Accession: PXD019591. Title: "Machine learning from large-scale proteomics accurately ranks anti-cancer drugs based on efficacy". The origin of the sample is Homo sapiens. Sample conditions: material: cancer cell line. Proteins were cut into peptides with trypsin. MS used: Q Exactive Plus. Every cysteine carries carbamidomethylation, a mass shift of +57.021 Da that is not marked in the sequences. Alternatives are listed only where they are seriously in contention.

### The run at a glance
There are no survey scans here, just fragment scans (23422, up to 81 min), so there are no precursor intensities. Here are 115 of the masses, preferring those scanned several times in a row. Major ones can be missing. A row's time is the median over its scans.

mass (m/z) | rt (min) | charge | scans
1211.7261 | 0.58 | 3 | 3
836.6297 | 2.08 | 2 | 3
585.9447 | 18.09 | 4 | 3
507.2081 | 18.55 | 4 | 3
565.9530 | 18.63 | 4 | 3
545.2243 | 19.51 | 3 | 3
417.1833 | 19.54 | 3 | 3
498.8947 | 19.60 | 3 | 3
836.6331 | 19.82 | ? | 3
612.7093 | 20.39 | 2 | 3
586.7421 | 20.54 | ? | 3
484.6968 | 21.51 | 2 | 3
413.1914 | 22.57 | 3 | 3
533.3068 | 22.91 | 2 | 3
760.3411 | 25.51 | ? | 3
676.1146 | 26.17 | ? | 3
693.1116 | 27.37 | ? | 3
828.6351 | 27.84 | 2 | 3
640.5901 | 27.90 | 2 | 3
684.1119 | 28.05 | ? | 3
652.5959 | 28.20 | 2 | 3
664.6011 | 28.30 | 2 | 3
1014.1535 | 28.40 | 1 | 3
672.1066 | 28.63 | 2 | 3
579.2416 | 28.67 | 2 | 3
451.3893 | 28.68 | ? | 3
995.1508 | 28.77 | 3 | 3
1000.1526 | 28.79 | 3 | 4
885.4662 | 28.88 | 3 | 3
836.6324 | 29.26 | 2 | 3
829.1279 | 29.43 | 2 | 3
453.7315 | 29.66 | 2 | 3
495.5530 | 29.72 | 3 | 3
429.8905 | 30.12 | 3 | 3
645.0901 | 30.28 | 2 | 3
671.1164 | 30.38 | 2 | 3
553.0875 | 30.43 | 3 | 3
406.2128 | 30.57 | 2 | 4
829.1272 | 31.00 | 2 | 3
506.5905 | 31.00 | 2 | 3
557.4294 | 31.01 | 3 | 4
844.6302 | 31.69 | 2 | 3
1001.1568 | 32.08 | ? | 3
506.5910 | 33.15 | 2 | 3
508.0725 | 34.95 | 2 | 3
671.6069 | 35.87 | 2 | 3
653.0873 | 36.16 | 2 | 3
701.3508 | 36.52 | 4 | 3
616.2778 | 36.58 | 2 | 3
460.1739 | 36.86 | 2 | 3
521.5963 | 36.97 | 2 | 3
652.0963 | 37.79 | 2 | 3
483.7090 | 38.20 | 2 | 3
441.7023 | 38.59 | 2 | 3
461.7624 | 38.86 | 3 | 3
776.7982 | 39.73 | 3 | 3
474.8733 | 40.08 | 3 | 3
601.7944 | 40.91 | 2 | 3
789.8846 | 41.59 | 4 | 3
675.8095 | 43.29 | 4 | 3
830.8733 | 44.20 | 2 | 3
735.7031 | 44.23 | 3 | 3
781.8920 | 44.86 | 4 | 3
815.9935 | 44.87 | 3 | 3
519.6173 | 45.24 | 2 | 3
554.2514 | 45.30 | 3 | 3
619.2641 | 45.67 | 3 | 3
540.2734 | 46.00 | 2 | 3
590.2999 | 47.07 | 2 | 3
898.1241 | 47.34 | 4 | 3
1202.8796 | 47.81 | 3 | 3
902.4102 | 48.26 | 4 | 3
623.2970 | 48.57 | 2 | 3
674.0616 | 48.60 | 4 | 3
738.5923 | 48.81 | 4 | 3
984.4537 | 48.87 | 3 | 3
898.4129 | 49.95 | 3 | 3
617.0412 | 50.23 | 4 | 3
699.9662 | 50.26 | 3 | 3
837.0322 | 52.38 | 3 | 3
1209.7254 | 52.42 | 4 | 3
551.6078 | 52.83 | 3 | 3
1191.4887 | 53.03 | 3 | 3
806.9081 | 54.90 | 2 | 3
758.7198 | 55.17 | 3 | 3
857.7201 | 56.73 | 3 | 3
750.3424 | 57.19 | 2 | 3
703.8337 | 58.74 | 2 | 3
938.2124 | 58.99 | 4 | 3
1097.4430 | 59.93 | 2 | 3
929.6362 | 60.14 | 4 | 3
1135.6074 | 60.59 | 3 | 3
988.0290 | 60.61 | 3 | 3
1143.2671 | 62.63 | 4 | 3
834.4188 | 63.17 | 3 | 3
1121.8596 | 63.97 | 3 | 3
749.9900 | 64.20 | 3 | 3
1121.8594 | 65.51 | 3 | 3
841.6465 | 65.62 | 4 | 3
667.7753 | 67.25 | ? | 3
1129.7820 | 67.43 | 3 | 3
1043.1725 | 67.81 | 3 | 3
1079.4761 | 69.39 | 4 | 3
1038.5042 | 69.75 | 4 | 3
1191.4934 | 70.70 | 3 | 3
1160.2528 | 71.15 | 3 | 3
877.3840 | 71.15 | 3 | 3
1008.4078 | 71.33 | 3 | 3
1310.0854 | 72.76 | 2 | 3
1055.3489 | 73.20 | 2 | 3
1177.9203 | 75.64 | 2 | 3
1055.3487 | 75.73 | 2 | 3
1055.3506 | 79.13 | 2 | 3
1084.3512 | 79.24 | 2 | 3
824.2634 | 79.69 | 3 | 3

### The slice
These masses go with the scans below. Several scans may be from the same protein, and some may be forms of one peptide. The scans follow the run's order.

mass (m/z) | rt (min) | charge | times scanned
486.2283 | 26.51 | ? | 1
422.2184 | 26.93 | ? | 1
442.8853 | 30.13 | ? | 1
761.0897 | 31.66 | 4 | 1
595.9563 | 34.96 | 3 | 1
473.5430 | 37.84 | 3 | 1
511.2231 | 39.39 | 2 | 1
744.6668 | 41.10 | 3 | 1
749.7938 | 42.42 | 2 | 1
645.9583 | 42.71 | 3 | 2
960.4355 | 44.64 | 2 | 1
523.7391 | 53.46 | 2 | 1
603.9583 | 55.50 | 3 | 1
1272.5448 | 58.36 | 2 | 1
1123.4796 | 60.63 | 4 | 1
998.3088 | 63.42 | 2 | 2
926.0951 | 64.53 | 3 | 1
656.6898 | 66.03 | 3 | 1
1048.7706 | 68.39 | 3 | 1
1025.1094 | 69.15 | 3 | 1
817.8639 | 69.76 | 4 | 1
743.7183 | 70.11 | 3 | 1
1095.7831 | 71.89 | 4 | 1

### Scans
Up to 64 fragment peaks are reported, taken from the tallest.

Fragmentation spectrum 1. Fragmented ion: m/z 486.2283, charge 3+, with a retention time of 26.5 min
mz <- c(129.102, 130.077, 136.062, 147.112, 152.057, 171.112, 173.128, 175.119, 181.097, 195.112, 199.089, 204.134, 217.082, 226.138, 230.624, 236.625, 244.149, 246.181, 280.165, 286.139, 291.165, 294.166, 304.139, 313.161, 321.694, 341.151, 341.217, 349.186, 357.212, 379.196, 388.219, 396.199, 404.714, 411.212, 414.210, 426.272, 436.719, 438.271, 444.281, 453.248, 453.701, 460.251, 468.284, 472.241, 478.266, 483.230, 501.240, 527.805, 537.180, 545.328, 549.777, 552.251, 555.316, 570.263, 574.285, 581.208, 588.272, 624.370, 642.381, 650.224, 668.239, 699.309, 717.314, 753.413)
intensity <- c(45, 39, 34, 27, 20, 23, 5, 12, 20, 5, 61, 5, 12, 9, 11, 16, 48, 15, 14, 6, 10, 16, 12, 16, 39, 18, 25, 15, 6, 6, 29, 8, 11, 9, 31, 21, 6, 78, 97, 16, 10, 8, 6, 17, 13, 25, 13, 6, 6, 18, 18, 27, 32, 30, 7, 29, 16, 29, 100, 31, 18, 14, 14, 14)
Ranked matches:
1) RSS(ph)TSSEPTPTVK - 45%
2) RS(ph)STSSEPTPTVK - 40%
3) RSST(ph)SSEPTPTVK - 10%
Same sequence; the site is what is uncertain.
Source protein: Cytospin-A (SPECC1L, Q69YQ0)
What each peak is for the leading candidate: 129.102 (y1-H2O+); 147.112 (y1+); 246.181 (y2+); 313.161 (b3-H3PO4+); 321.694 (y6++); 414.210 (b4-H3PO4+); 426.272 (y4-H2O+); 444.281 (y4+); 501.240 (b5-H3PO4+); 545.328 (y5+); 581.208 (b5-H2O+); 588.272 (b6-H3PO4+); 624.370 (y6-H2O+); 642.381 (y6+); 668.239 (b6-H2O+); 717.314 (b7-H3PO4+); 753.413 (y7-H2O+)

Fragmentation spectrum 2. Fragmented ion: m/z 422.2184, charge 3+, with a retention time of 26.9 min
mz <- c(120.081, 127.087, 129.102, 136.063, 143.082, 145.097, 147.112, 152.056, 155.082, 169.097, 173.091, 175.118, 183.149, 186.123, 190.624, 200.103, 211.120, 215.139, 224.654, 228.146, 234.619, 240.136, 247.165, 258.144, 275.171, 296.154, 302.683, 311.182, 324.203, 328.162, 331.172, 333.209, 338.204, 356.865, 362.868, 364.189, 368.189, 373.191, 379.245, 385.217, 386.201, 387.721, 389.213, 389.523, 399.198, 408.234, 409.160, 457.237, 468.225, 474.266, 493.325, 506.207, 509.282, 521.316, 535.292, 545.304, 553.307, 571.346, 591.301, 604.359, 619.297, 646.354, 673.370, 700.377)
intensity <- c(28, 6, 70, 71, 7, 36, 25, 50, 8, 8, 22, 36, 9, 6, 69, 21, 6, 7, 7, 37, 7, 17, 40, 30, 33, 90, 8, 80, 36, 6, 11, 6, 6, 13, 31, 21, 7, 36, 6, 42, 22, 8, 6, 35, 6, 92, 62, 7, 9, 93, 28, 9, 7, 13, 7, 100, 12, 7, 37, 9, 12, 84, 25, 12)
Ranked matches:
1) ART(ph)PLTAAQQK - 99%
Source protein: Protein capicua homolog (CIC, Q96RK0)
What each peak is: 129.102 (y1-H2O+); 143.082 (int. AA); 145.097 (int. TA-CO); 147.112 (y1+); 155.082 (int. TA-H2O); 173.091 (int. TA); 200.103 (int. AQ); 211.120 (b2-NH3+); 215.139 (int. LT); 228.146 (b2+); 258.144 (y2-NH3+); 275.171 (y2+); 311.182 (b3-H3PO4+); 328.162 (int. AQQ); 385.217 (y3-H2O+); 386.201 (y3-NH3+); 399.198 (int. AAQQ); 408.234 (b4-H3PO4+); 409.160 (b3+); 457.237 (y4-NH3+); 474.266 (y4+); 506.207 (b4+); 521.316 (b5-H3PO4+); 545.304 (y5+); 591.301 (a5+); 619.297 (b5+); 646.354 (y6+)

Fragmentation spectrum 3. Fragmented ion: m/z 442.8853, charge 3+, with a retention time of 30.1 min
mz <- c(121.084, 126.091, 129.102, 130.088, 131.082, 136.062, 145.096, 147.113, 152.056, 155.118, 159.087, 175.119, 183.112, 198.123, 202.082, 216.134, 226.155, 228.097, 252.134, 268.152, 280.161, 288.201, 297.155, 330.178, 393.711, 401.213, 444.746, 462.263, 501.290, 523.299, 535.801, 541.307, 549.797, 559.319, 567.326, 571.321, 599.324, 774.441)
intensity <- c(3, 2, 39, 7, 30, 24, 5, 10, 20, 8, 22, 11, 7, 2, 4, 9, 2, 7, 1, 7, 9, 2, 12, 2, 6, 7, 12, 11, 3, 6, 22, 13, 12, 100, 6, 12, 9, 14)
Ranked matches:
1) SAS(ph)LNSKPSSLR - 95%
Source protein: Inositol 1,4,5-triphosphate receptor associated 2 (IRAG2, Q12912)
What each peak is: 131.082 (a2+); 175.119 (y1+); 198.123 (int. SK-H2O); 202.082 (int. NS); 216.134 (int. SK); 226.155 (int. KP); 228.097 (b3-H3PO4+); 280.161 (y5++); 288.201 (y2+); 330.178 (int. NSK); 444.746 (y8++); 462.263 (y4+); 501.290 (y9++); 535.801 (y10-H3PO4++); 541.307 (y5-H2O+); 559.319 (y5+); 571.321 (y11-H3PO4++); 774.441 (y7+)

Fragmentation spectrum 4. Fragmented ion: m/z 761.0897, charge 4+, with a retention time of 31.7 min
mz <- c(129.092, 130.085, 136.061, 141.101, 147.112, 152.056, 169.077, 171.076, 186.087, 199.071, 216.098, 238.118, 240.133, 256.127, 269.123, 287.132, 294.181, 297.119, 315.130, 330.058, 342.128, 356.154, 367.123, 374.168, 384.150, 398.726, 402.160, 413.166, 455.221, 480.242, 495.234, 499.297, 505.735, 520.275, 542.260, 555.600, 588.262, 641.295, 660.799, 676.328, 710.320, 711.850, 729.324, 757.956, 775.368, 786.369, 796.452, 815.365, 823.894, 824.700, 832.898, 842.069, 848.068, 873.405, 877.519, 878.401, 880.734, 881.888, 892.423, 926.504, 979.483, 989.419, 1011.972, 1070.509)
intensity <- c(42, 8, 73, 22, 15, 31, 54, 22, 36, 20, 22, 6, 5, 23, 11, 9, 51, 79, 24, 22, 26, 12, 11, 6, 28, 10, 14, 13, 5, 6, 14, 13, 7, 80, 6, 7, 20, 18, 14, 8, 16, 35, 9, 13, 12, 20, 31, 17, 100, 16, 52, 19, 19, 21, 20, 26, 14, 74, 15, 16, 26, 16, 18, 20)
Ranked matches:
1) EGQSPASQAGTQHPPAQATAHSQSS(ph)PEFK - 55%
2) EGQSPASQAGTQHPPAQATAHSQS(ph)SPEFK - 20%
3) EGQSPASQAGTQHPPAQAT(ph)AHSQSSPEFK - 5%
4) EGQSPASQAGTQHPPAQATAHS(ph)QSSPEFK - 5%
Same sequence; the site is what is uncertain.
Source protein: Ras and Rab interactor 3 (RIN3, Q8TB24)
What each peak is for the leading candidate: 130.085 (y1-NH3+); 147.112 (y1+); 238.118 (int. SPA-H2O); 256.127 (int. SPA); 287.132 (a3+); 294.181 (y2+); 297.119 (b3-H2O+); 315.130 (b3+); 374.168 (a4+); 384.150 (b4-H2O+); 402.160 (b4+); 455.221 (int. PASQA); 520.275 (y4+); 588.262 (y16+++); 676.328 (y6-H3PO4+); 710.320 (y19+++); 729.324 (y20+++); 824.700 (y23+++); 832.898 (y16-H3PO4++); 880.734 (y25+++); 881.888 (y16++)

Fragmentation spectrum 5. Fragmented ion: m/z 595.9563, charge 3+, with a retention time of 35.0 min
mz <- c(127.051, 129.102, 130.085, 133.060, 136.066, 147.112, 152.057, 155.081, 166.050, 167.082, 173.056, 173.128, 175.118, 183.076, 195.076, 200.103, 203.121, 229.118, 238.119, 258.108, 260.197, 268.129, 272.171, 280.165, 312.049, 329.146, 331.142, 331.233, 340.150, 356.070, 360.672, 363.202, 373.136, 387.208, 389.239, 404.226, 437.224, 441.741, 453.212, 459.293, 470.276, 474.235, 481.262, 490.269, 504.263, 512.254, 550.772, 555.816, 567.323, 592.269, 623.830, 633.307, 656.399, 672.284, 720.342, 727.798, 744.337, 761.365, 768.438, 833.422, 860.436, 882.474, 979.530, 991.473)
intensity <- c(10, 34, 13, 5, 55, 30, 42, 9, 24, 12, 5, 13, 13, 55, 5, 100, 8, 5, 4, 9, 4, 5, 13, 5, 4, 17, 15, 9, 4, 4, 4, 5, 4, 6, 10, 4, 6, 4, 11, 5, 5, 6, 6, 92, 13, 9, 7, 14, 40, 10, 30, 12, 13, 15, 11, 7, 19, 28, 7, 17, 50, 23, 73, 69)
Ranked matches:
1) AQELS(ph)PTPGGTAHQALK - 85%
2) AQELSPT(ph)PGGTAHQALK - 15%
Same sequence; the site is what is uncertain.
Source protein: Centrosomal protein of 131 kDa (CEP131, Q9UPN4)
What each peak is for the leading candidate: 129.102 (y1-H2O+); 130.085 (y1-NH3+); 147.112 (y1+); 155.081 (int. PG); 183.076 (b2-NH3+); 200.103 (b2+); 258.108 (int. QE); 260.197 (y2+); 329.146 (b3+); 331.233 (y3+); 404.226 (y8-H2O++); 441.741 (y9++); 459.293 (y4+); 481.262 (y10-H2O++); 490.269 (y10++); 623.830 (y13-H3PO4++); 768.438 (y7+); 882.474 (y9+); 979.530 (y10+)

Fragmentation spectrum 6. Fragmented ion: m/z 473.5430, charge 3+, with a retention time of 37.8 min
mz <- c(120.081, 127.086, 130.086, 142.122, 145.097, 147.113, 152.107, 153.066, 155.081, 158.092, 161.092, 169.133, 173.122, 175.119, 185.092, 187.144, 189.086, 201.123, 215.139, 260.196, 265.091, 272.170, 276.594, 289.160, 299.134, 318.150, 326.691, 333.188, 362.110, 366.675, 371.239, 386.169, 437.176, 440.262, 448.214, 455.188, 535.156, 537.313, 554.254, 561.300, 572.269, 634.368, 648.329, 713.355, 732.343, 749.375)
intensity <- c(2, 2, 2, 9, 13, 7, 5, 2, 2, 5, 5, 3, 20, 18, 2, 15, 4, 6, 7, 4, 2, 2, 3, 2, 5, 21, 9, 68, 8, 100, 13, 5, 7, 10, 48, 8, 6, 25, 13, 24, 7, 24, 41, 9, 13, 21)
Ranked matches:
1) T(ph)ASGSSVTSLDGTR - 50%
2) TAS(ph)GSSVTSLDGTR - 30%
3) TASGS(ph)SVTSLDGTR - 10%
4) TASGSS(ph)VTSLDGTR - 10%
Same sequence; the site is what is uncertain.
Source protein: Protein NDRG1 (NDRG1, Q92597)
What each peak is for the leading candidate: 155.081 (b2-H3PO4+); 158.092 (y1-NH3+); 161.092 (int. TS-CO); 175.119 (y1+); 189.086 (int. TS); 201.123 (int. VT); 299.134 (b4-H3PO4+); 333.188 (y3+); 366.675 (y7-NH3++); 386.169 (b5-H3PO4+); 448.214 (y4+); 561.300 (y5+); 572.269 (b7-H3PO4+); 648.329 (y6+); 749.375 (y7+)

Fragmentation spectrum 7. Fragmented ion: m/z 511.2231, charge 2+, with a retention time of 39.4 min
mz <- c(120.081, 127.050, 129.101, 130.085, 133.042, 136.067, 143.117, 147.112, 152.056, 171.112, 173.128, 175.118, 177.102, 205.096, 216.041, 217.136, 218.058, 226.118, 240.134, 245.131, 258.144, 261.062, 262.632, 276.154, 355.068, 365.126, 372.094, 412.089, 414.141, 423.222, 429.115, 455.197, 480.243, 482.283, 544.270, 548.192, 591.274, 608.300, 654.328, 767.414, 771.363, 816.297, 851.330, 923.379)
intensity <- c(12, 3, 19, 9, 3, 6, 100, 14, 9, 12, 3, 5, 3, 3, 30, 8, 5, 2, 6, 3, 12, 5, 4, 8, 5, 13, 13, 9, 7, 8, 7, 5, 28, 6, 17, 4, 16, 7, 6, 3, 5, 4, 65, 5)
Ranked matches:
1) GIY(ph)QGFEK - 99%
Source protein: Protein kinase C delta type (PRKCD, Q05655)
What each peak is: 120.081 (imm. F); 129.101 (y1-H2O+); 130.085 (y1-NH3+); 143.117 (a2+); 147.112 (y1+); 171.112 (b2+); 177.102 (int. GF-CO); 205.096 (int. GF); 216.041 (imm. Y(ph)); 258.144 (y2-H2O+); 276.154 (y2+); 372.094 (int. Y(ph)Q); 414.141 (b3+); 423.222 (y3+); 429.115 (int. Y(ph)QG); 480.243 (y4+); 591.274 (y5-NH3+); 608.300 (y5+); 851.330 (y6+)

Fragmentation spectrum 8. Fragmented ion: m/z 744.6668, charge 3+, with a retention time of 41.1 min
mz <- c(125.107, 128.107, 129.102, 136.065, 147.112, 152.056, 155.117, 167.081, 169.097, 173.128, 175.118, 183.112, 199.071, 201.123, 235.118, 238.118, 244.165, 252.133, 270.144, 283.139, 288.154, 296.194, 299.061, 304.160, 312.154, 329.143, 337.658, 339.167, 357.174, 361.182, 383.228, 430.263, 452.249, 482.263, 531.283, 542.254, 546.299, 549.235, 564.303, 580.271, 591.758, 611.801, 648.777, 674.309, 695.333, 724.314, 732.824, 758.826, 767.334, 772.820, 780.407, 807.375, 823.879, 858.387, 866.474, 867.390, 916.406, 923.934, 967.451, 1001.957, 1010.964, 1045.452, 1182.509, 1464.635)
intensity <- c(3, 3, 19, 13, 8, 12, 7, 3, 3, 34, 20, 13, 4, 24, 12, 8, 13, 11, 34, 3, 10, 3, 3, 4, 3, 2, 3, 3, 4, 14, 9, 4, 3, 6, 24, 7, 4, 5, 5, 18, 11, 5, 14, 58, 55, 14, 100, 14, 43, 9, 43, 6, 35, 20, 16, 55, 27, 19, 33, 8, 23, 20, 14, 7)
Ranked matches:
1) LSSLSLS(ph)PANHENQPSEGER - 99%
Source protein: Meiosis regulator and mRNA stability factor 1 (MARF1, Q9Y4F3)
What each peak is: 169.097 (int. PA); 173.128 (a2+); 175.118 (y1+); 183.112 (b2-H2O+); 201.123 (b2+); 270.144 (b3-H2O+); 283.139 (int. PAN); 288.154 (b3+); 304.160 (y2+); 329.143 (y6-NH3++); 337.658 (y6++); 361.182 (y3+); 383.228 (b4-H2O+); 549.235 (int. PANHE); 591.758 (y10++); 648.777 (y11++); 674.309 (y6+); 724.314 (y13-NH3++); 732.824 (y13++); 767.334 (y14-H3PO4++); 823.879 (y15-H3PO4++); 867.390 (y16-H3PO4++); 916.406 (y8+); 923.934 (y17-H3PO4++); 967.451 (y18-H3PO4++); 1010.964 (y19-H3PO4++); 1045.452 (y9+); 1182.509 (y10+); 1464.635 (y13+)

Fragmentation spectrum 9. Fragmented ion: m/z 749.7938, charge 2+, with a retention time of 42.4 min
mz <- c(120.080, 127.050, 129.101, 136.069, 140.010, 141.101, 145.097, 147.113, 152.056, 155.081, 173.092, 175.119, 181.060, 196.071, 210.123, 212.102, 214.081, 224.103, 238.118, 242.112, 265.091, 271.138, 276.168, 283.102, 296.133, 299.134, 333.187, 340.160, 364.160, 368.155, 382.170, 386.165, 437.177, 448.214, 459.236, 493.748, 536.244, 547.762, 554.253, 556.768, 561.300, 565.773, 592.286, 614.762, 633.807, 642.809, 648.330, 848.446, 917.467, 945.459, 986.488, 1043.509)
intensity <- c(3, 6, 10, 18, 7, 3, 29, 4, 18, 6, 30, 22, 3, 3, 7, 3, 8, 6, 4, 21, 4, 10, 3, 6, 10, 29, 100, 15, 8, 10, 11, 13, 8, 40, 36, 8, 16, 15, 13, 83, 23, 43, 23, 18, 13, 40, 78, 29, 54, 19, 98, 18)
Ranked matches:
1) TAS(ph)GSS(ph)VTSLDGTR - 95%
Source protein: Protein NDRG1 (NDRG1, Q92597)
What each peak is: 145.097 (a2+); 155.081 (b2-H2O+); 173.092 (b2+); 175.119 (y1+); 242.112 (b3-H3PO4+); 276.168 (y2+); 299.134 (b4-H3PO4+); 333.187 (y3+); 386.165 (b5-H3PO4+); 448.214 (y4+); 459.236 (y9-H3PO4++); 561.300 (y5+); 614.762 (y12-H3PO4++); 648.330 (y6+); 848.446 (y8+); 917.467 (y9-H3PO4+)

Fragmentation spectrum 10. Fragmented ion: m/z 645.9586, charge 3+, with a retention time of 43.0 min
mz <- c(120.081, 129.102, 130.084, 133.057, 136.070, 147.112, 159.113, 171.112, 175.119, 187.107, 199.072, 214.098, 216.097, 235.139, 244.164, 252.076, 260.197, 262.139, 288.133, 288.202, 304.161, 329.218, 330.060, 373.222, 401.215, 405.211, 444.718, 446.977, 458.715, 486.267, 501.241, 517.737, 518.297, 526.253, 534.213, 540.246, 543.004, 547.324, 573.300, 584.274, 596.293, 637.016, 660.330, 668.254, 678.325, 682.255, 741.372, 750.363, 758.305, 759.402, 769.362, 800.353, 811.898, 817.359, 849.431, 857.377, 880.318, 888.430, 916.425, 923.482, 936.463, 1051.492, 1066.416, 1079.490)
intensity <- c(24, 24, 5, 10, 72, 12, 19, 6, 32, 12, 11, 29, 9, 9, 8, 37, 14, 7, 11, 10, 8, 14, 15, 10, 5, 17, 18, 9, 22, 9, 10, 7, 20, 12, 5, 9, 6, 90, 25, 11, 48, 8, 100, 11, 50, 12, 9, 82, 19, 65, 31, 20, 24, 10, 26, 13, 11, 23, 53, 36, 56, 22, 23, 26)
Ranked matches:
1) SQERPGNFYVSSES(ph)IR - 65%
2) SQERPGNFYVSS(ph)ESIR - 35%
Same sequence; the site is what is uncertain.
Source protein: Phosphoinositide 3-kinase adapter protein 1 (PIK3AP1, Q6ZUJ8)
What each peak is for the leading candidate: 120.081 (imm. F); 175.119 (y1+); 199.072 (b2-NH3+); 216.097 (b2+); 288.202 (y2+); 458.715 (b8++); 486.267 (y4-H3PO4+); 501.241 (b4+); 540.246 (b9++); 573.300 (y5-H3PO4+); 660.330 (y6-H3PO4+); 678.325 (int. PGNFYV); 758.305 (y6+); 759.402 (y7-H3PO4+); 769.362 (b7+); 811.898 (y14-H3PO4++); 857.377 (y7+); 888.430 (a8+); 916.425 (b8+); 1051.492 (a9+); 1079.490 (b9+)

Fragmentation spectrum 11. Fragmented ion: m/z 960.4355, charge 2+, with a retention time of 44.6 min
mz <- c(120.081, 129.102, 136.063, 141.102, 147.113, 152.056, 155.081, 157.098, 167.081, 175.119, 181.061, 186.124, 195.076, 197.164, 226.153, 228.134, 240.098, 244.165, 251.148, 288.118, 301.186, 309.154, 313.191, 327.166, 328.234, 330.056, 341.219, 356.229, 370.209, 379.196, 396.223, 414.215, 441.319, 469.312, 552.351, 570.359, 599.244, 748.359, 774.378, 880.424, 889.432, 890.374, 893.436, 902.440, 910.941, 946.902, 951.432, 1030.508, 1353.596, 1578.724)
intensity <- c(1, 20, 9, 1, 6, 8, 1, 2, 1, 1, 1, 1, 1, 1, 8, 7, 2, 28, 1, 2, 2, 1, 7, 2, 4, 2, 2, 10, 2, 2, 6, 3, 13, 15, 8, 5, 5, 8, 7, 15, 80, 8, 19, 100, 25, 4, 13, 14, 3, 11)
Ranked matches:
1) KGGLLTSEEDSGFSTS(ph)PK - 95%
Source protein: Zinc finger protein 148 (ZNF148, Q9UQR1)
What each peak is: 120.081 (imm. F); 129.102 (y1-H2O+); 147.113 (y1+); 186.124 (b2+); 226.153 (y2-H2O+); 228.134 (int. GGL); 244.165 (y2+); 328.234 (a4+); 341.219 (int. GGLL); 356.229 (b4+); 441.319 (a5+); 469.312 (b5+); 552.351 (b6-H2O+); 570.359 (b6+); 599.244 (y5+); 890.374 (y8+); 951.432 (parent-H2O++); 1030.508 (b10+); 1578.724 (b16-H3PO4+)

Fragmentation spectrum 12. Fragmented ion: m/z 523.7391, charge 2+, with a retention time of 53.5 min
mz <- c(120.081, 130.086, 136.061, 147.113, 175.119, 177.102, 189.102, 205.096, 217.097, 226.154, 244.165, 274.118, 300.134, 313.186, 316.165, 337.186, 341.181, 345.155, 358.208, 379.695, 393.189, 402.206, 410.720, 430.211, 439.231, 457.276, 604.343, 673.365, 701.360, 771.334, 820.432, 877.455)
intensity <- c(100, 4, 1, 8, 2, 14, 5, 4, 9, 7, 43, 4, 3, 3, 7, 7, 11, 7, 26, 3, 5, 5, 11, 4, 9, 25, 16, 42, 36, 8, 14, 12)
Ranked matches:
1) AGFS(ph)FVNPK - 99%
Source protein: Protein kinase C delta type (PRKCD, Q05655)
What each peak is: 120.081 (imm. F); 130.086 (y1-NH3+); 147.113 (y1+); 177.102 (int. GF-CO); 205.096 (int. GF); 226.154 (y2-H2O+); 244.165 (y2+); 337.186 (y6-H3PO4++); 341.181 (y3-NH3+); 345.155 (b4-H3PO4+); 358.208 (y3+); 410.720 (y7-H3PO4++); 439.231 (y8-H3PO4++); 457.276 (y4+); 604.343 (y5+); 673.365 (y6-H3PO4+); 771.334 (y6+); 820.432 (y7-H3PO4+); 877.455 (y8-H3PO4+)

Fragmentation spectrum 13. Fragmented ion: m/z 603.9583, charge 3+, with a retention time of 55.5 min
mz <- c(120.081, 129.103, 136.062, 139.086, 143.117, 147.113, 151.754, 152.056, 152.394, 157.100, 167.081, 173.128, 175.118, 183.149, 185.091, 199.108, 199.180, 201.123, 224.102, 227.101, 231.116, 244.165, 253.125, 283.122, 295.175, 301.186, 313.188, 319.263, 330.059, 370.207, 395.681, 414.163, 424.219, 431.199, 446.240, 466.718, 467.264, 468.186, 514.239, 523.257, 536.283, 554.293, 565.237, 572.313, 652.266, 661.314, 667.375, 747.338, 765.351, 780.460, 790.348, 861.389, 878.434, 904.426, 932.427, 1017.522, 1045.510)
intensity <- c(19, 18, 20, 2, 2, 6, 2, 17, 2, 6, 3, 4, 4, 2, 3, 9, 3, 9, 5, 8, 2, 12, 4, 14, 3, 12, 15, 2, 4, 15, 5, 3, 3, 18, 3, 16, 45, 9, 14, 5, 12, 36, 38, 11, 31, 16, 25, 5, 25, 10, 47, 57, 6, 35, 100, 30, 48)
Ranked matches:
1) RPMEFEAALLSPGS(ph)PK - 99%
Source protein: Akirin-1 (AKIRIN1, Q9H9L7)
What each peak is: 120.081 (imm. F); 129.103 (y1-H2O+); 147.113 (y1+); 157.100 (y3-H3PO4++); 167.081 (int. SP-H2O); 173.128 (int. LS-CO); 185.091 (int. SP); 201.123 (int. LS); 244.165 (y2+); 283.122 (y5++); 313.188 (y3-H3PO4+); 370.207 (y4-H3PO4+); 395.681 (b6++); 431.199 (b7++); 466.718 (b8++); 467.264 (y5-H3PO4+); 468.186 (y4+); 514.239 (b4+); 523.257 (b9++); 554.293 (y6-H3PO4+); 565.237 (y5+); 652.266 (y6+); 661.314 (b5+); 667.375 (y7-H3PO4+); 747.338 (y7-H2O+); 765.351 (y7+); 780.460 (y8-H3PO4+); 790.348 (b6+); 861.389 (b7+); 878.434 (y8+); 904.426 (a8+); 932.427 (b8+); 1017.522 (a9+); 1045.510 (b9+)

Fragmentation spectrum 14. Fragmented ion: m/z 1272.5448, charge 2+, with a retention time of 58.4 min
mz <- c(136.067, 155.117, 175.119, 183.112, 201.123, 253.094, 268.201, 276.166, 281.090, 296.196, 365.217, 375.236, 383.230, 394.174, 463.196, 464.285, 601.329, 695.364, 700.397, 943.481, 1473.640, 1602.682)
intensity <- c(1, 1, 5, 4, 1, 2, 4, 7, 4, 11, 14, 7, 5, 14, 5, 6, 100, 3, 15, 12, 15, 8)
Ranked matches:
1) S(ph)LLSVSSGMEGDNEDNEVPEVTR - 95%
Source protein: Phosphoinositide 3-kinase adapter protein 1 (PIK3AP1, Q6ZUJ8)
What each peak is: 175.119 (y1+); 183.112 (b2-H3PO4+); 201.123 (int. LS); 253.094 (a2+); 276.166 (y2+); 281.090 (b2+); 296.196 (b3-H3PO4+); 375.236 (y3+); 383.230 (b4-H3PO4+); 394.174 (b3+); 463.196 (b4-H2O+); 601.329 (y5+); 700.397 (y6+); 943.481 (y8+); 1473.640 (y13+); 1602.682 (y14+)

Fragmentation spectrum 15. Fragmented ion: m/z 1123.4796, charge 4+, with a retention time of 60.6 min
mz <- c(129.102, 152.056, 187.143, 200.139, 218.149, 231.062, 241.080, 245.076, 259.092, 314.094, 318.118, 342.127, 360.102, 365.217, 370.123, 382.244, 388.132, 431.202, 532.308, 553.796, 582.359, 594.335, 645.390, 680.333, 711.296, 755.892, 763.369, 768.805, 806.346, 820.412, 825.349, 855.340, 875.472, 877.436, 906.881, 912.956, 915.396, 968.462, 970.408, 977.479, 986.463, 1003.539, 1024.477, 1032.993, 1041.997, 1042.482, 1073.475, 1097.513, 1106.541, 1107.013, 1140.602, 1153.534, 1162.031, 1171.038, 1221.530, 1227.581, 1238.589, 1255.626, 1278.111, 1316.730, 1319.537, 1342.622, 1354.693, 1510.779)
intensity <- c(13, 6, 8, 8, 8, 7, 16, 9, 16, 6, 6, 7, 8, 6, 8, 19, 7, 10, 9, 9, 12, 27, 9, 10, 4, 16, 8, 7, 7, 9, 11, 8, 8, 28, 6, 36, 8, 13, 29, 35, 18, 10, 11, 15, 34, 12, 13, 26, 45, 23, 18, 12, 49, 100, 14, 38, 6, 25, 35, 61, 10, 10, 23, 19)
Ranked matches:
1) KAS(ph)ISLT(ph)DDEVDDEEETIEEEEANEGVVDHQTELSNLAK - 65%
2) KASIS(ph)LT(ph)DDEVDDEEETIEEEEANEGVVDHQTELSNLAK - 30%
Same sequence; the site is what is uncertain.
Source protein: E1A-binding protein p400 (EP400, Q96L91)
What each peak is for the leading candidate: 129.102 (y1-H2O+); 200.139 (b2+); 218.149 (y2+); 231.062 (int. DD); 241.080 (int. EE-H2O); 245.076 (int. DE); 259.092 (int. EE); 360.102 (int. DDE); 370.123 (int. EEE-H2O); 382.244 (b4-H3PO4+); 388.132 (int. EEE); 532.308 (y5+); 582.359 (b6-H3PO4+); 645.390 (y6+); 680.333 (b6+); 755.892 (y14++); 763.369 (b7-H3PO4+); 820.412 (y15++); 855.340 (b15-H3PO4++); 875.472 (y8+); 877.436 (y16++); 912.956 (y17++); 968.462 (y18-H2O++); 977.479 (y18++); 1003.539 (y9+); 1032.993 (y19-H2O++); 1041.997 (y19++); 1097.513 (y20-H2O++); 1140.602 (y10+); 1162.031 (y21-H2O++); 1171.038 (y21++); 1221.530 (b11-H3PO4+); 1227.581 (y22++); 1238.589 (y11-NH3+); 1255.626 (y11+); 1278.111 (y23++); 1342.622 (y24++); 1354.693 (y12+); 1510.779 (y14+)

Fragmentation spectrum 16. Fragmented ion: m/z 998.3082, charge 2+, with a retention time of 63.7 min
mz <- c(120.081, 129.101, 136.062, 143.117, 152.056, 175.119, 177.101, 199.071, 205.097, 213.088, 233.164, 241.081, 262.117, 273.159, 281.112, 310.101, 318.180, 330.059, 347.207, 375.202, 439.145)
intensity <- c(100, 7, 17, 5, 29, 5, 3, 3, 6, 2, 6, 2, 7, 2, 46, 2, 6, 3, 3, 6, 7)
Ranked matches: no peptide assigned

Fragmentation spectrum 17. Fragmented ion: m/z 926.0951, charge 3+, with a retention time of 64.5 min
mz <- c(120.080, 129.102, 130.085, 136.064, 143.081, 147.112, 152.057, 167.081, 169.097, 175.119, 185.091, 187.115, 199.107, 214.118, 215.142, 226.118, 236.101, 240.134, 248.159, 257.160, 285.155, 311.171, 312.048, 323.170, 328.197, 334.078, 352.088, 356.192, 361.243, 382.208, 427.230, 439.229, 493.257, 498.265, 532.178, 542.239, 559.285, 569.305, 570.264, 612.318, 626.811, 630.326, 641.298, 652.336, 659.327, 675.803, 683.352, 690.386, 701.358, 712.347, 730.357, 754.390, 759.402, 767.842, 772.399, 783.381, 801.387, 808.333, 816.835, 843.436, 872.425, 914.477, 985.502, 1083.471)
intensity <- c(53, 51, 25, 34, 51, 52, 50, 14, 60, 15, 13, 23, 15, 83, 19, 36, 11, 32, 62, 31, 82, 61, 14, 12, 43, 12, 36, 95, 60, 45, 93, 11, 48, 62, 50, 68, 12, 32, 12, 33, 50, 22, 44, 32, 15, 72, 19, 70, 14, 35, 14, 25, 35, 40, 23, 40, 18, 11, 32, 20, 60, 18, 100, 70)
Ranked matches:
1) AAAAAAAATMALAAPSS(ph)PTPES(ph)PTM(ox)LTK as its M+1 isotope - 25%
2) AAAAAAAATMALAAPSSPT(ph)PES(ph)PTM(ox)LTK as its M+1 isotope - 20%
3) AAAAAAAATMALAAPS(ph)SPTPES(ph)PTM(ox)LTK as its M+1 isotope - 10%
4) AAAAAAAATMALAAPSS(ph)PT(ph)PESPTM(ox)LTK as its M+1 isotope - 10%
Same sequence; the site is what is uncertain.
Source protein: Inner centromere protein (INCENP, Q9NQS7), if the peptide is right
What each peak is for the leading candidate: 129.102 (y1-H2O+); 130.085 (y1-NH3+); 143.081 (b2+); 147.112 (y1+); 214.118 (b3+); 240.134 (int. AAP); 248.159 (y2+); 257.160 (a4+); 285.155 (b4+); 328.197 (a5+); 334.078 (int. PSS(ph)-H2O); 352.088 (int. PSS(ph)); 356.192 (b5+); 361.243 (y3+); 427.230 (b6+); 498.265 (b7+); 569.305 (b8+); 652.336 (b9-H2O+); 783.381 (b10-H2O+); 801.387 (b10+); 872.425 (b11+); 985.502 (b12+)

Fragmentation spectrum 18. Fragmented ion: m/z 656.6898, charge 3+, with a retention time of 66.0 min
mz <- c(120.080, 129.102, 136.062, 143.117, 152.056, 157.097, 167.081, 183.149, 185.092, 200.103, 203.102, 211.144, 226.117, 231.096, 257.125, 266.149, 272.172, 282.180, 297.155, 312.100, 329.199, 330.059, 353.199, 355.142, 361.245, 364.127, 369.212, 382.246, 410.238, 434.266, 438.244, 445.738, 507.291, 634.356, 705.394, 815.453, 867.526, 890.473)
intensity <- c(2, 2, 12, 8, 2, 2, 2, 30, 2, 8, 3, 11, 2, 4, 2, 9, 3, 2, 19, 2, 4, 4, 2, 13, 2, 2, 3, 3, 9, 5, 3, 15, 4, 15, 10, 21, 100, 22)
Ranked matches:
1) S(ph)PVSPLAAQGIPLPAQLTK - 80%
2) SPVS(ph)PLAAQGIPLPAQLTK - 5%
Same sequence; the site is what is uncertain.
Source protein: BTB/POZ domain-containing protein KCTD15 (KCTD15, Q96SI1)
What each peak is for the leading candidate: 129.102 (y1-H2O+); 157.097 (int. SP-CO); 167.081 (b2-H3PO4+); 183.149 (int. PL-CO); 185.092 (int. SP); 200.103 (int. AQ); 211.144 (int. PL); 257.125 (int. AQG); 266.149 (b3-H3PO4+); 282.180 (int. PLA); 297.155 (int. PAQ); 329.199 (y6++); 361.245 (y3+); 364.127 (b3+); 369.212 (int. SPLA); 410.238 (int. LPAQ); 434.266 (y8++); 507.291 (int. PLPAQ); 634.356 (b7-H3PO4+); 705.394 (b8-H3PO4+); 867.526 (y8+); 890.473 (b10-H3PO4+)

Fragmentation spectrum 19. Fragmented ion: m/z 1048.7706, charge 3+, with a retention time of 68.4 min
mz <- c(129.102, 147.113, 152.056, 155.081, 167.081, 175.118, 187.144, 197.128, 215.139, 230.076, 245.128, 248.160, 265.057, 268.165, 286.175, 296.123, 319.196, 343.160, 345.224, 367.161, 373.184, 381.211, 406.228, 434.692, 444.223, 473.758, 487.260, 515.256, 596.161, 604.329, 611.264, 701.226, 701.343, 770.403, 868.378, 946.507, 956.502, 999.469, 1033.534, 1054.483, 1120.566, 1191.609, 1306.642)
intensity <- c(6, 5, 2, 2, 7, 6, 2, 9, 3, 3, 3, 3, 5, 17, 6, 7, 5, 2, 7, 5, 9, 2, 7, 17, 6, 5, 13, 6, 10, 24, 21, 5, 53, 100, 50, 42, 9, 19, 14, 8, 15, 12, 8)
Ranked matches:
1) LTALNDS(ph)SLDLSMDSDNSMSVPS(ph)PTSATK - 30%
2) LTALNDSS(ph)LDLSMDSDNSMSVPS(ph)PTSATK - 20%
3) LTALNDSSLDLSMDSDNS(ph)MSVPS(ph)PTSATK - 15%
4) LTALNDSSLDLS(ph)MDSDNSMSVPS(ph)PTSATK - 10%
Same sequence; the site is what is uncertain.
Source protein: Poly(A) polymerase alpha (PAPOLA, P51003), if the peptide is right
What each peak is for the leading candidate: 129.102 (y1-H2O+); 147.113 (y1+); 187.144 (a2+); 197.128 (b2-H2O+); 215.139 (b2+); 230.076 (int. ND); 248.160 (y2+); 265.057 (int. PS(ph)); 268.165 (b3-H2O+); 286.175 (b3+); 319.196 (y3+); 343.160 (int. LND); 406.228 (y4+); 434.692 (y8++); 604.329 (y6+); 770.403 (y8-H3PO4+); 868.378 (y8+); 956.502 (y10-H3PO4+); 1054.483 (y10+)

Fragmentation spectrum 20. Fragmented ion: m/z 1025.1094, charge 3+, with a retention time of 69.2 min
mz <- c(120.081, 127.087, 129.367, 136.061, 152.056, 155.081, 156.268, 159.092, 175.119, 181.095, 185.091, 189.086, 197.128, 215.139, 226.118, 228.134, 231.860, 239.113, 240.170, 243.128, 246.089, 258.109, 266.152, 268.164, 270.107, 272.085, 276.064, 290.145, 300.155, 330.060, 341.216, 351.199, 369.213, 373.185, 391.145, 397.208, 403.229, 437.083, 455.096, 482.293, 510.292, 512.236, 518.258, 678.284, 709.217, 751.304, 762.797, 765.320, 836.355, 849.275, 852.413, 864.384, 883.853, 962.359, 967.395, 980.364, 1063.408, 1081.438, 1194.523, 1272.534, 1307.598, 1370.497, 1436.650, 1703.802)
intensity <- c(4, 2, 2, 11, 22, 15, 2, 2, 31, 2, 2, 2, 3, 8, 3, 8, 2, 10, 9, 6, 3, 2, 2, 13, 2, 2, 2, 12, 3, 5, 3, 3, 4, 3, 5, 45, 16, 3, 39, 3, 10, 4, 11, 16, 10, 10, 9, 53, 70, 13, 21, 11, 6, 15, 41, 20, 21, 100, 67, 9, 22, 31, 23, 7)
Ranked matches:
1) HTSS(ph)TDGTITSSDPGLEILNMASCDLDR - 40%
2) HTS(ph)STDGTITSSDPGLEILNMASCDLDR - 40%
3) HTSST(ph)DGTITSSDPGLEILNMASCDLDR - 10%
Same sequence; the site is what is uncertain.
Source protein: Inositol 1,4,5-triphosphate receptor associated 2 (IRAG2, Q12912)
What each peak is for the leading candidate: 127.087 (int. PG-CO); 155.081 (int. PG); 175.119 (y1+); 189.086 (int. TS); 197.128 (int. TI-H2O); 215.139 (int. TI); 228.134 (int. LN); 239.113 (b2+); 246.089 (int. NM); 268.164 (int. PGL); 270.107 (int. DPG); 276.064 (int. CD); 290.145 (y2+); 300.155 (int. GLE); 341.216 (int. ILN); 391.145 (int. TSSD); 397.208 (int. PGLE); 403.229 (y3+); 510.292 (int. PGLEI); 518.258 (y4+); 678.284 (y5+); 709.217 (b6+); 762.797 (b15++); 765.320 (y6+); 836.355 (y7+); 849.275 (b8-H2O+); 852.413 (y15++); 883.853 (b17++); 962.359 (b9-H2O+); 967.395 (y8+); 980.364 (b9+); 1063.408 (b10-H2O+); 1194.523 (y10+); 1272.534 (b13-H3PO4+); 1307.598 (y11+); 1370.497 (b13+); 1436.650 (y12+); 1703.802 (y15+)

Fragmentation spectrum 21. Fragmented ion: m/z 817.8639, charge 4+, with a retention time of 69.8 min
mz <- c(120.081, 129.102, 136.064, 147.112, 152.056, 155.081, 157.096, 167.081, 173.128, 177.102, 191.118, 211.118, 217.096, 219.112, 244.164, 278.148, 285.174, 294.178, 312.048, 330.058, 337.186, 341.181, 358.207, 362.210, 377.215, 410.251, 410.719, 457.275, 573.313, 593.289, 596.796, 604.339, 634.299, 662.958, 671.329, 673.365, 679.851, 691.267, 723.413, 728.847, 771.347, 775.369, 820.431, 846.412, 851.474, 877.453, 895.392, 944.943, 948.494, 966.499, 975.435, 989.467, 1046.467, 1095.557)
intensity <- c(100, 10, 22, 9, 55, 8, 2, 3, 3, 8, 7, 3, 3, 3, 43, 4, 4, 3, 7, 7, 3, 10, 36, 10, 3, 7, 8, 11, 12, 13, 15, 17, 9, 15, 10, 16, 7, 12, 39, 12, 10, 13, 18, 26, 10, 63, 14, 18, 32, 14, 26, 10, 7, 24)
Against scan 12, this peptide measures about 2221.96 Da heavier. The peaks in common include that scan's y1+, y2+, y3+, y4+, y5+ and y6+.
Ranked matches:
1) ARLS(ph)YSDKNLIDSMDQSAFAGFS(ph)FVNPK - 90%
2) ARLSYS(ph)DKNLIDSMDQSAFAGFS(ph)FVNPK - 10%
Same sequence; the site is what is uncertain.
Source protein: Protein kinase C delta type (PRKCD, Q05655)
What each peak is for the leading candidate: 120.081 (imm. F); 129.102 (y1-H2O+); 147.112 (y1+); 191.118 (int. AF-CO); 211.118 (b2-NH3+); 219.112 (int. AF); 244.164 (y2+); 337.186 (y6-H3PO4++); 341.181 (y3-NH3+); 358.207 (y3+); 410.251 (b4-H3PO4+); 410.719 (y7-H3PO4++); 457.275 (y4+); 573.313 (b5-H3PO4+); 604.339 (y5+); 671.329 (b11++); 673.365 (y6-H3PO4+); 679.851 (b12-H3PO4++); 728.847 (b12++); 771.347 (y6+); 775.369 (b7-H3PO4+); 820.431 (y7-H3PO4+); 846.412 (b15-H3PO4++); 877.453 (y8-H3PO4+); 895.392 (b15++); 948.494 (y9-H3PO4+); 975.435 (y8+); 989.467 (b18-H3PO4++); 1046.467 (y9+); 1095.557 (y10-H3PO4+)

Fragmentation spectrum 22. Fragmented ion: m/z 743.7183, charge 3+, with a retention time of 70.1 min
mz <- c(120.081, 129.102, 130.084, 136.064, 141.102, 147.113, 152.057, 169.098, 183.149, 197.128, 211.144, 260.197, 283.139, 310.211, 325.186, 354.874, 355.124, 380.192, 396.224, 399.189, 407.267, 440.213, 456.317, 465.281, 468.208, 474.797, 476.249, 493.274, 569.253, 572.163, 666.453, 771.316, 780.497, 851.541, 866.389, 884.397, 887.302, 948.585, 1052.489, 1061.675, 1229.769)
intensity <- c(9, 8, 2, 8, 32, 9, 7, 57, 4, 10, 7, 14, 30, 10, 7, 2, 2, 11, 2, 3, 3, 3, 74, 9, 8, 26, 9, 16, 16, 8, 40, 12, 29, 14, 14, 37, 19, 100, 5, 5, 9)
Ranked matches:
1) TS(ph)STDLSDIPALPANPIPVIK - 35%
2) TSS(ph)TDLSDIPALPANPIPVIK - 30%
3) TSST(ph)DLSDIPALPANPIPVIK - 15%
4) T(ph)SSTDLSDIPALPANPIPVIK - 10%
Same sequence; the site is what is uncertain.
Source protein: Poly(A) polymerase alpha (PAPOLA, P51003)
What each peak is for the leading candidate: 129.102 (y1-H2O+); 130.084 (y1-NH3+); 141.102 (int. PA-CO); 147.113 (y1+); 169.098 (int. PA); 183.149 (int. IP-CO); 197.128 (int. PV); 211.144 (int. IP); 260.197 (y2+); 283.139 (int. PAN); 310.211 (int. IPV); 325.186 (int. NPI); 380.192 (int. PANP); 396.224 (int. LPAN); 407.267 (int. PIPV); 456.317 (y4+); 474.797 (y9++); 493.274 (int. PANPI); 572.163 (b5+); 666.453 (y6+); 780.497 (y7+); 851.541 (y8+); 887.302 (b8+); 948.585 (y9+); 1061.675 (y10+); 1229.769 (y12+)

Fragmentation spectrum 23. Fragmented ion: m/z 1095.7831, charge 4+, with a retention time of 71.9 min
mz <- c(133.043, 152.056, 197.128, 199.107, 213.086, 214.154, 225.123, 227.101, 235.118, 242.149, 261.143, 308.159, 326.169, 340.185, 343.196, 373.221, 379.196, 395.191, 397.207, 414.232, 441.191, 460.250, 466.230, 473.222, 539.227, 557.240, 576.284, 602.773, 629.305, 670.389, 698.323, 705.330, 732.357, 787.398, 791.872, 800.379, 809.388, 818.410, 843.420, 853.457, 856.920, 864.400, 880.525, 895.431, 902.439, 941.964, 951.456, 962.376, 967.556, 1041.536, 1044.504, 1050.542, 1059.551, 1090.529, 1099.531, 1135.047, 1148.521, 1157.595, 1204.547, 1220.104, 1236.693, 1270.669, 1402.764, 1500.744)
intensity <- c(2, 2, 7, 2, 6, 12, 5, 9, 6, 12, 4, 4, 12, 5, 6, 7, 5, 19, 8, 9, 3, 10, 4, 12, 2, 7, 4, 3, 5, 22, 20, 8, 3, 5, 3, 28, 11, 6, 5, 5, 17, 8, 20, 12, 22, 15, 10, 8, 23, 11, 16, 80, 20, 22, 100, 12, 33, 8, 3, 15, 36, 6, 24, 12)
Ranked matches:
1) QLTACPELPHNVQEILGLAPPAEPHS(ph)PS(ph)PTASPLPLSPTR - 90%
Source protein: TBC1 domain family member 17 (TBC1D17, Q9HA65)
What each peak is: 133.043 (imm. C(cam)); 199.107 (int. PT); 214.154 (a2+); 225.123 (b2-NH3+); 227.101 (int. PE); 235.118 (int. PH); 242.149 (b2+); 326.169 (b3-NH3+); 340.185 (int. PEL); 343.196 (b3+); 373.221 (y3+); 395.191 (int. PPAE); 397.207 (b4-NH3+); 414.232 (b4+); 460.250 (y4+); 557.240 (b5-NH3+); 629.305 (int. PPAEPH); 670.389 (y6+); 705.330 (int. PHNVQE); 800.379 (b14-H2O++); 809.388 (b14++); 856.920 (b15-H2O++); 880.525 (y8+); 895.431 (b8-H2O+); 902.439 (y17-H3PO4++); 967.556 (y9+); 1099.531 (y21-H3PO4++); 1135.047 (y22-H3PO4++); 1148.521 (y21++); 1220.104 (y24-H3PO4++); 1236.693 (y12+); 1402.764 (y14-H3PO4+); 1500.744 (y14+)

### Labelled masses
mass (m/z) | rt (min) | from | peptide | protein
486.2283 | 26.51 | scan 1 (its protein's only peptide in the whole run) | RSS(ph)TSSEPTPTVK (site uncertain) | SPECC1L (rests on one peptide)
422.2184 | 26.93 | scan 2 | ART(ph)PLTAAQQK | CIC
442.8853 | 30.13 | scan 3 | SAS(ph)LNSKPSSLR | IRAG2
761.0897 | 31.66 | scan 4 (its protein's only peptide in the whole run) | EGQSPASQAGTQHPPAQATAHSQSS(ph)PEFK (site uncertain) | RIN3 (rests on one peptide)
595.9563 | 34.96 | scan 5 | AQELS(ph)PTPGGTAHQALK (site uncertain) | CEP131
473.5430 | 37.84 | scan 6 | T(ph)ASGSSVTSLDGTR (site uncertain) | NDRG1
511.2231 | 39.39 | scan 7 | GIY(ph)QGFEK | PRKCD
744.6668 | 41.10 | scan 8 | LSSLSLS(ph)PANHENQPSEGER | MARF1
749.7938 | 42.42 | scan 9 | TAS(ph)GSS(ph)VTSLDGTR | NDRG1
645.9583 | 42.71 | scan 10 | SQERPGNFYVSSES(ph)IR (site uncertain) | PIK3AP1
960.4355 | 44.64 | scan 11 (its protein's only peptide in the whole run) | KGGLLTSEEDSGFSTS(ph)PK | ZNF148 (rests on one peptide)
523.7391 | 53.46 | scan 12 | AGFS(ph)FVNPK | PRKCD
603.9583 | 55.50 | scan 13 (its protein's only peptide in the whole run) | RPMEFEAALLSPGS(ph)PK | AKIRIN1 (rests on one peptide)
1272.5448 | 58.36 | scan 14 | S(ph)LLSVSSGMEGDNEDNEVPEVTR | PIK3AP1
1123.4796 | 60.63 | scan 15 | KAS(ph)ISLT(ph)DDEVDDEEETIEEEEANEGVVDHQTELSNLAK (site uncertain) | EP400
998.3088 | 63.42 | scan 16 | no label | -
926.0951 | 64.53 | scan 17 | AAAAAAAATMALAAPSS(ph)PTPES(ph)PTM(ox)LTK as its M+1 isotope (only a guess) | INCENP, if the peptide is right
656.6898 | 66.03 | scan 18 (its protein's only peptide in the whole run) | S(ph)PVSPLAAQGIPLPAQLTK (site uncertain) | KCTD15 (rests on one peptide)
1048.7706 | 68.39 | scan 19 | LTALNDS(ph)SLDLSMDSDNSMSVPS(ph)PTSATK (only a guess) | PAPOLA, if the peptide is right
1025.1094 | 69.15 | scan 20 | HTSS(ph)TDGTITSSDPGLEILNMASCDLDR (site uncertain) | IRAG2
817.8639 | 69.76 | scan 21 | ARLS(ph)YSDKNLIDSMDQSAFAGFS(ph)FVNPK (site uncertain) | PRKCD
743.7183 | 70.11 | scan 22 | TS(ph)STDLSDIPALPANPIPVIK (site uncertain) | PAPOLA
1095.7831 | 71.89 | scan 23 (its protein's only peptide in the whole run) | QLTACPELPHNVQEILGLAPPAEPHS(ph)PS(ph)PTASPLPLSPTR | TBC1D17 (rests on one peptide)

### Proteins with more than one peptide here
- Scans 3 and 20: 2 peptides of Inositol 1,4,5-triphosphate receptor associated 2 (IRAG2, Q12912). These scans cover residues 90-117 and 361-372 of its 555 residues.
- Scans 7, 12 and 21: 3 peptides of Protein kinase C delta type (PRKCD, Q05655). These scans cover residues 311-318 and 642-669 of its 676 residues.
- Scans 10 and 14: 2 peptides of Phosphoinositide 3-kinase adapter protein 1 (PIK3AP1, Q6ZUJ8). These scans cover residues 562-577 and 734-756 of its 805 residues.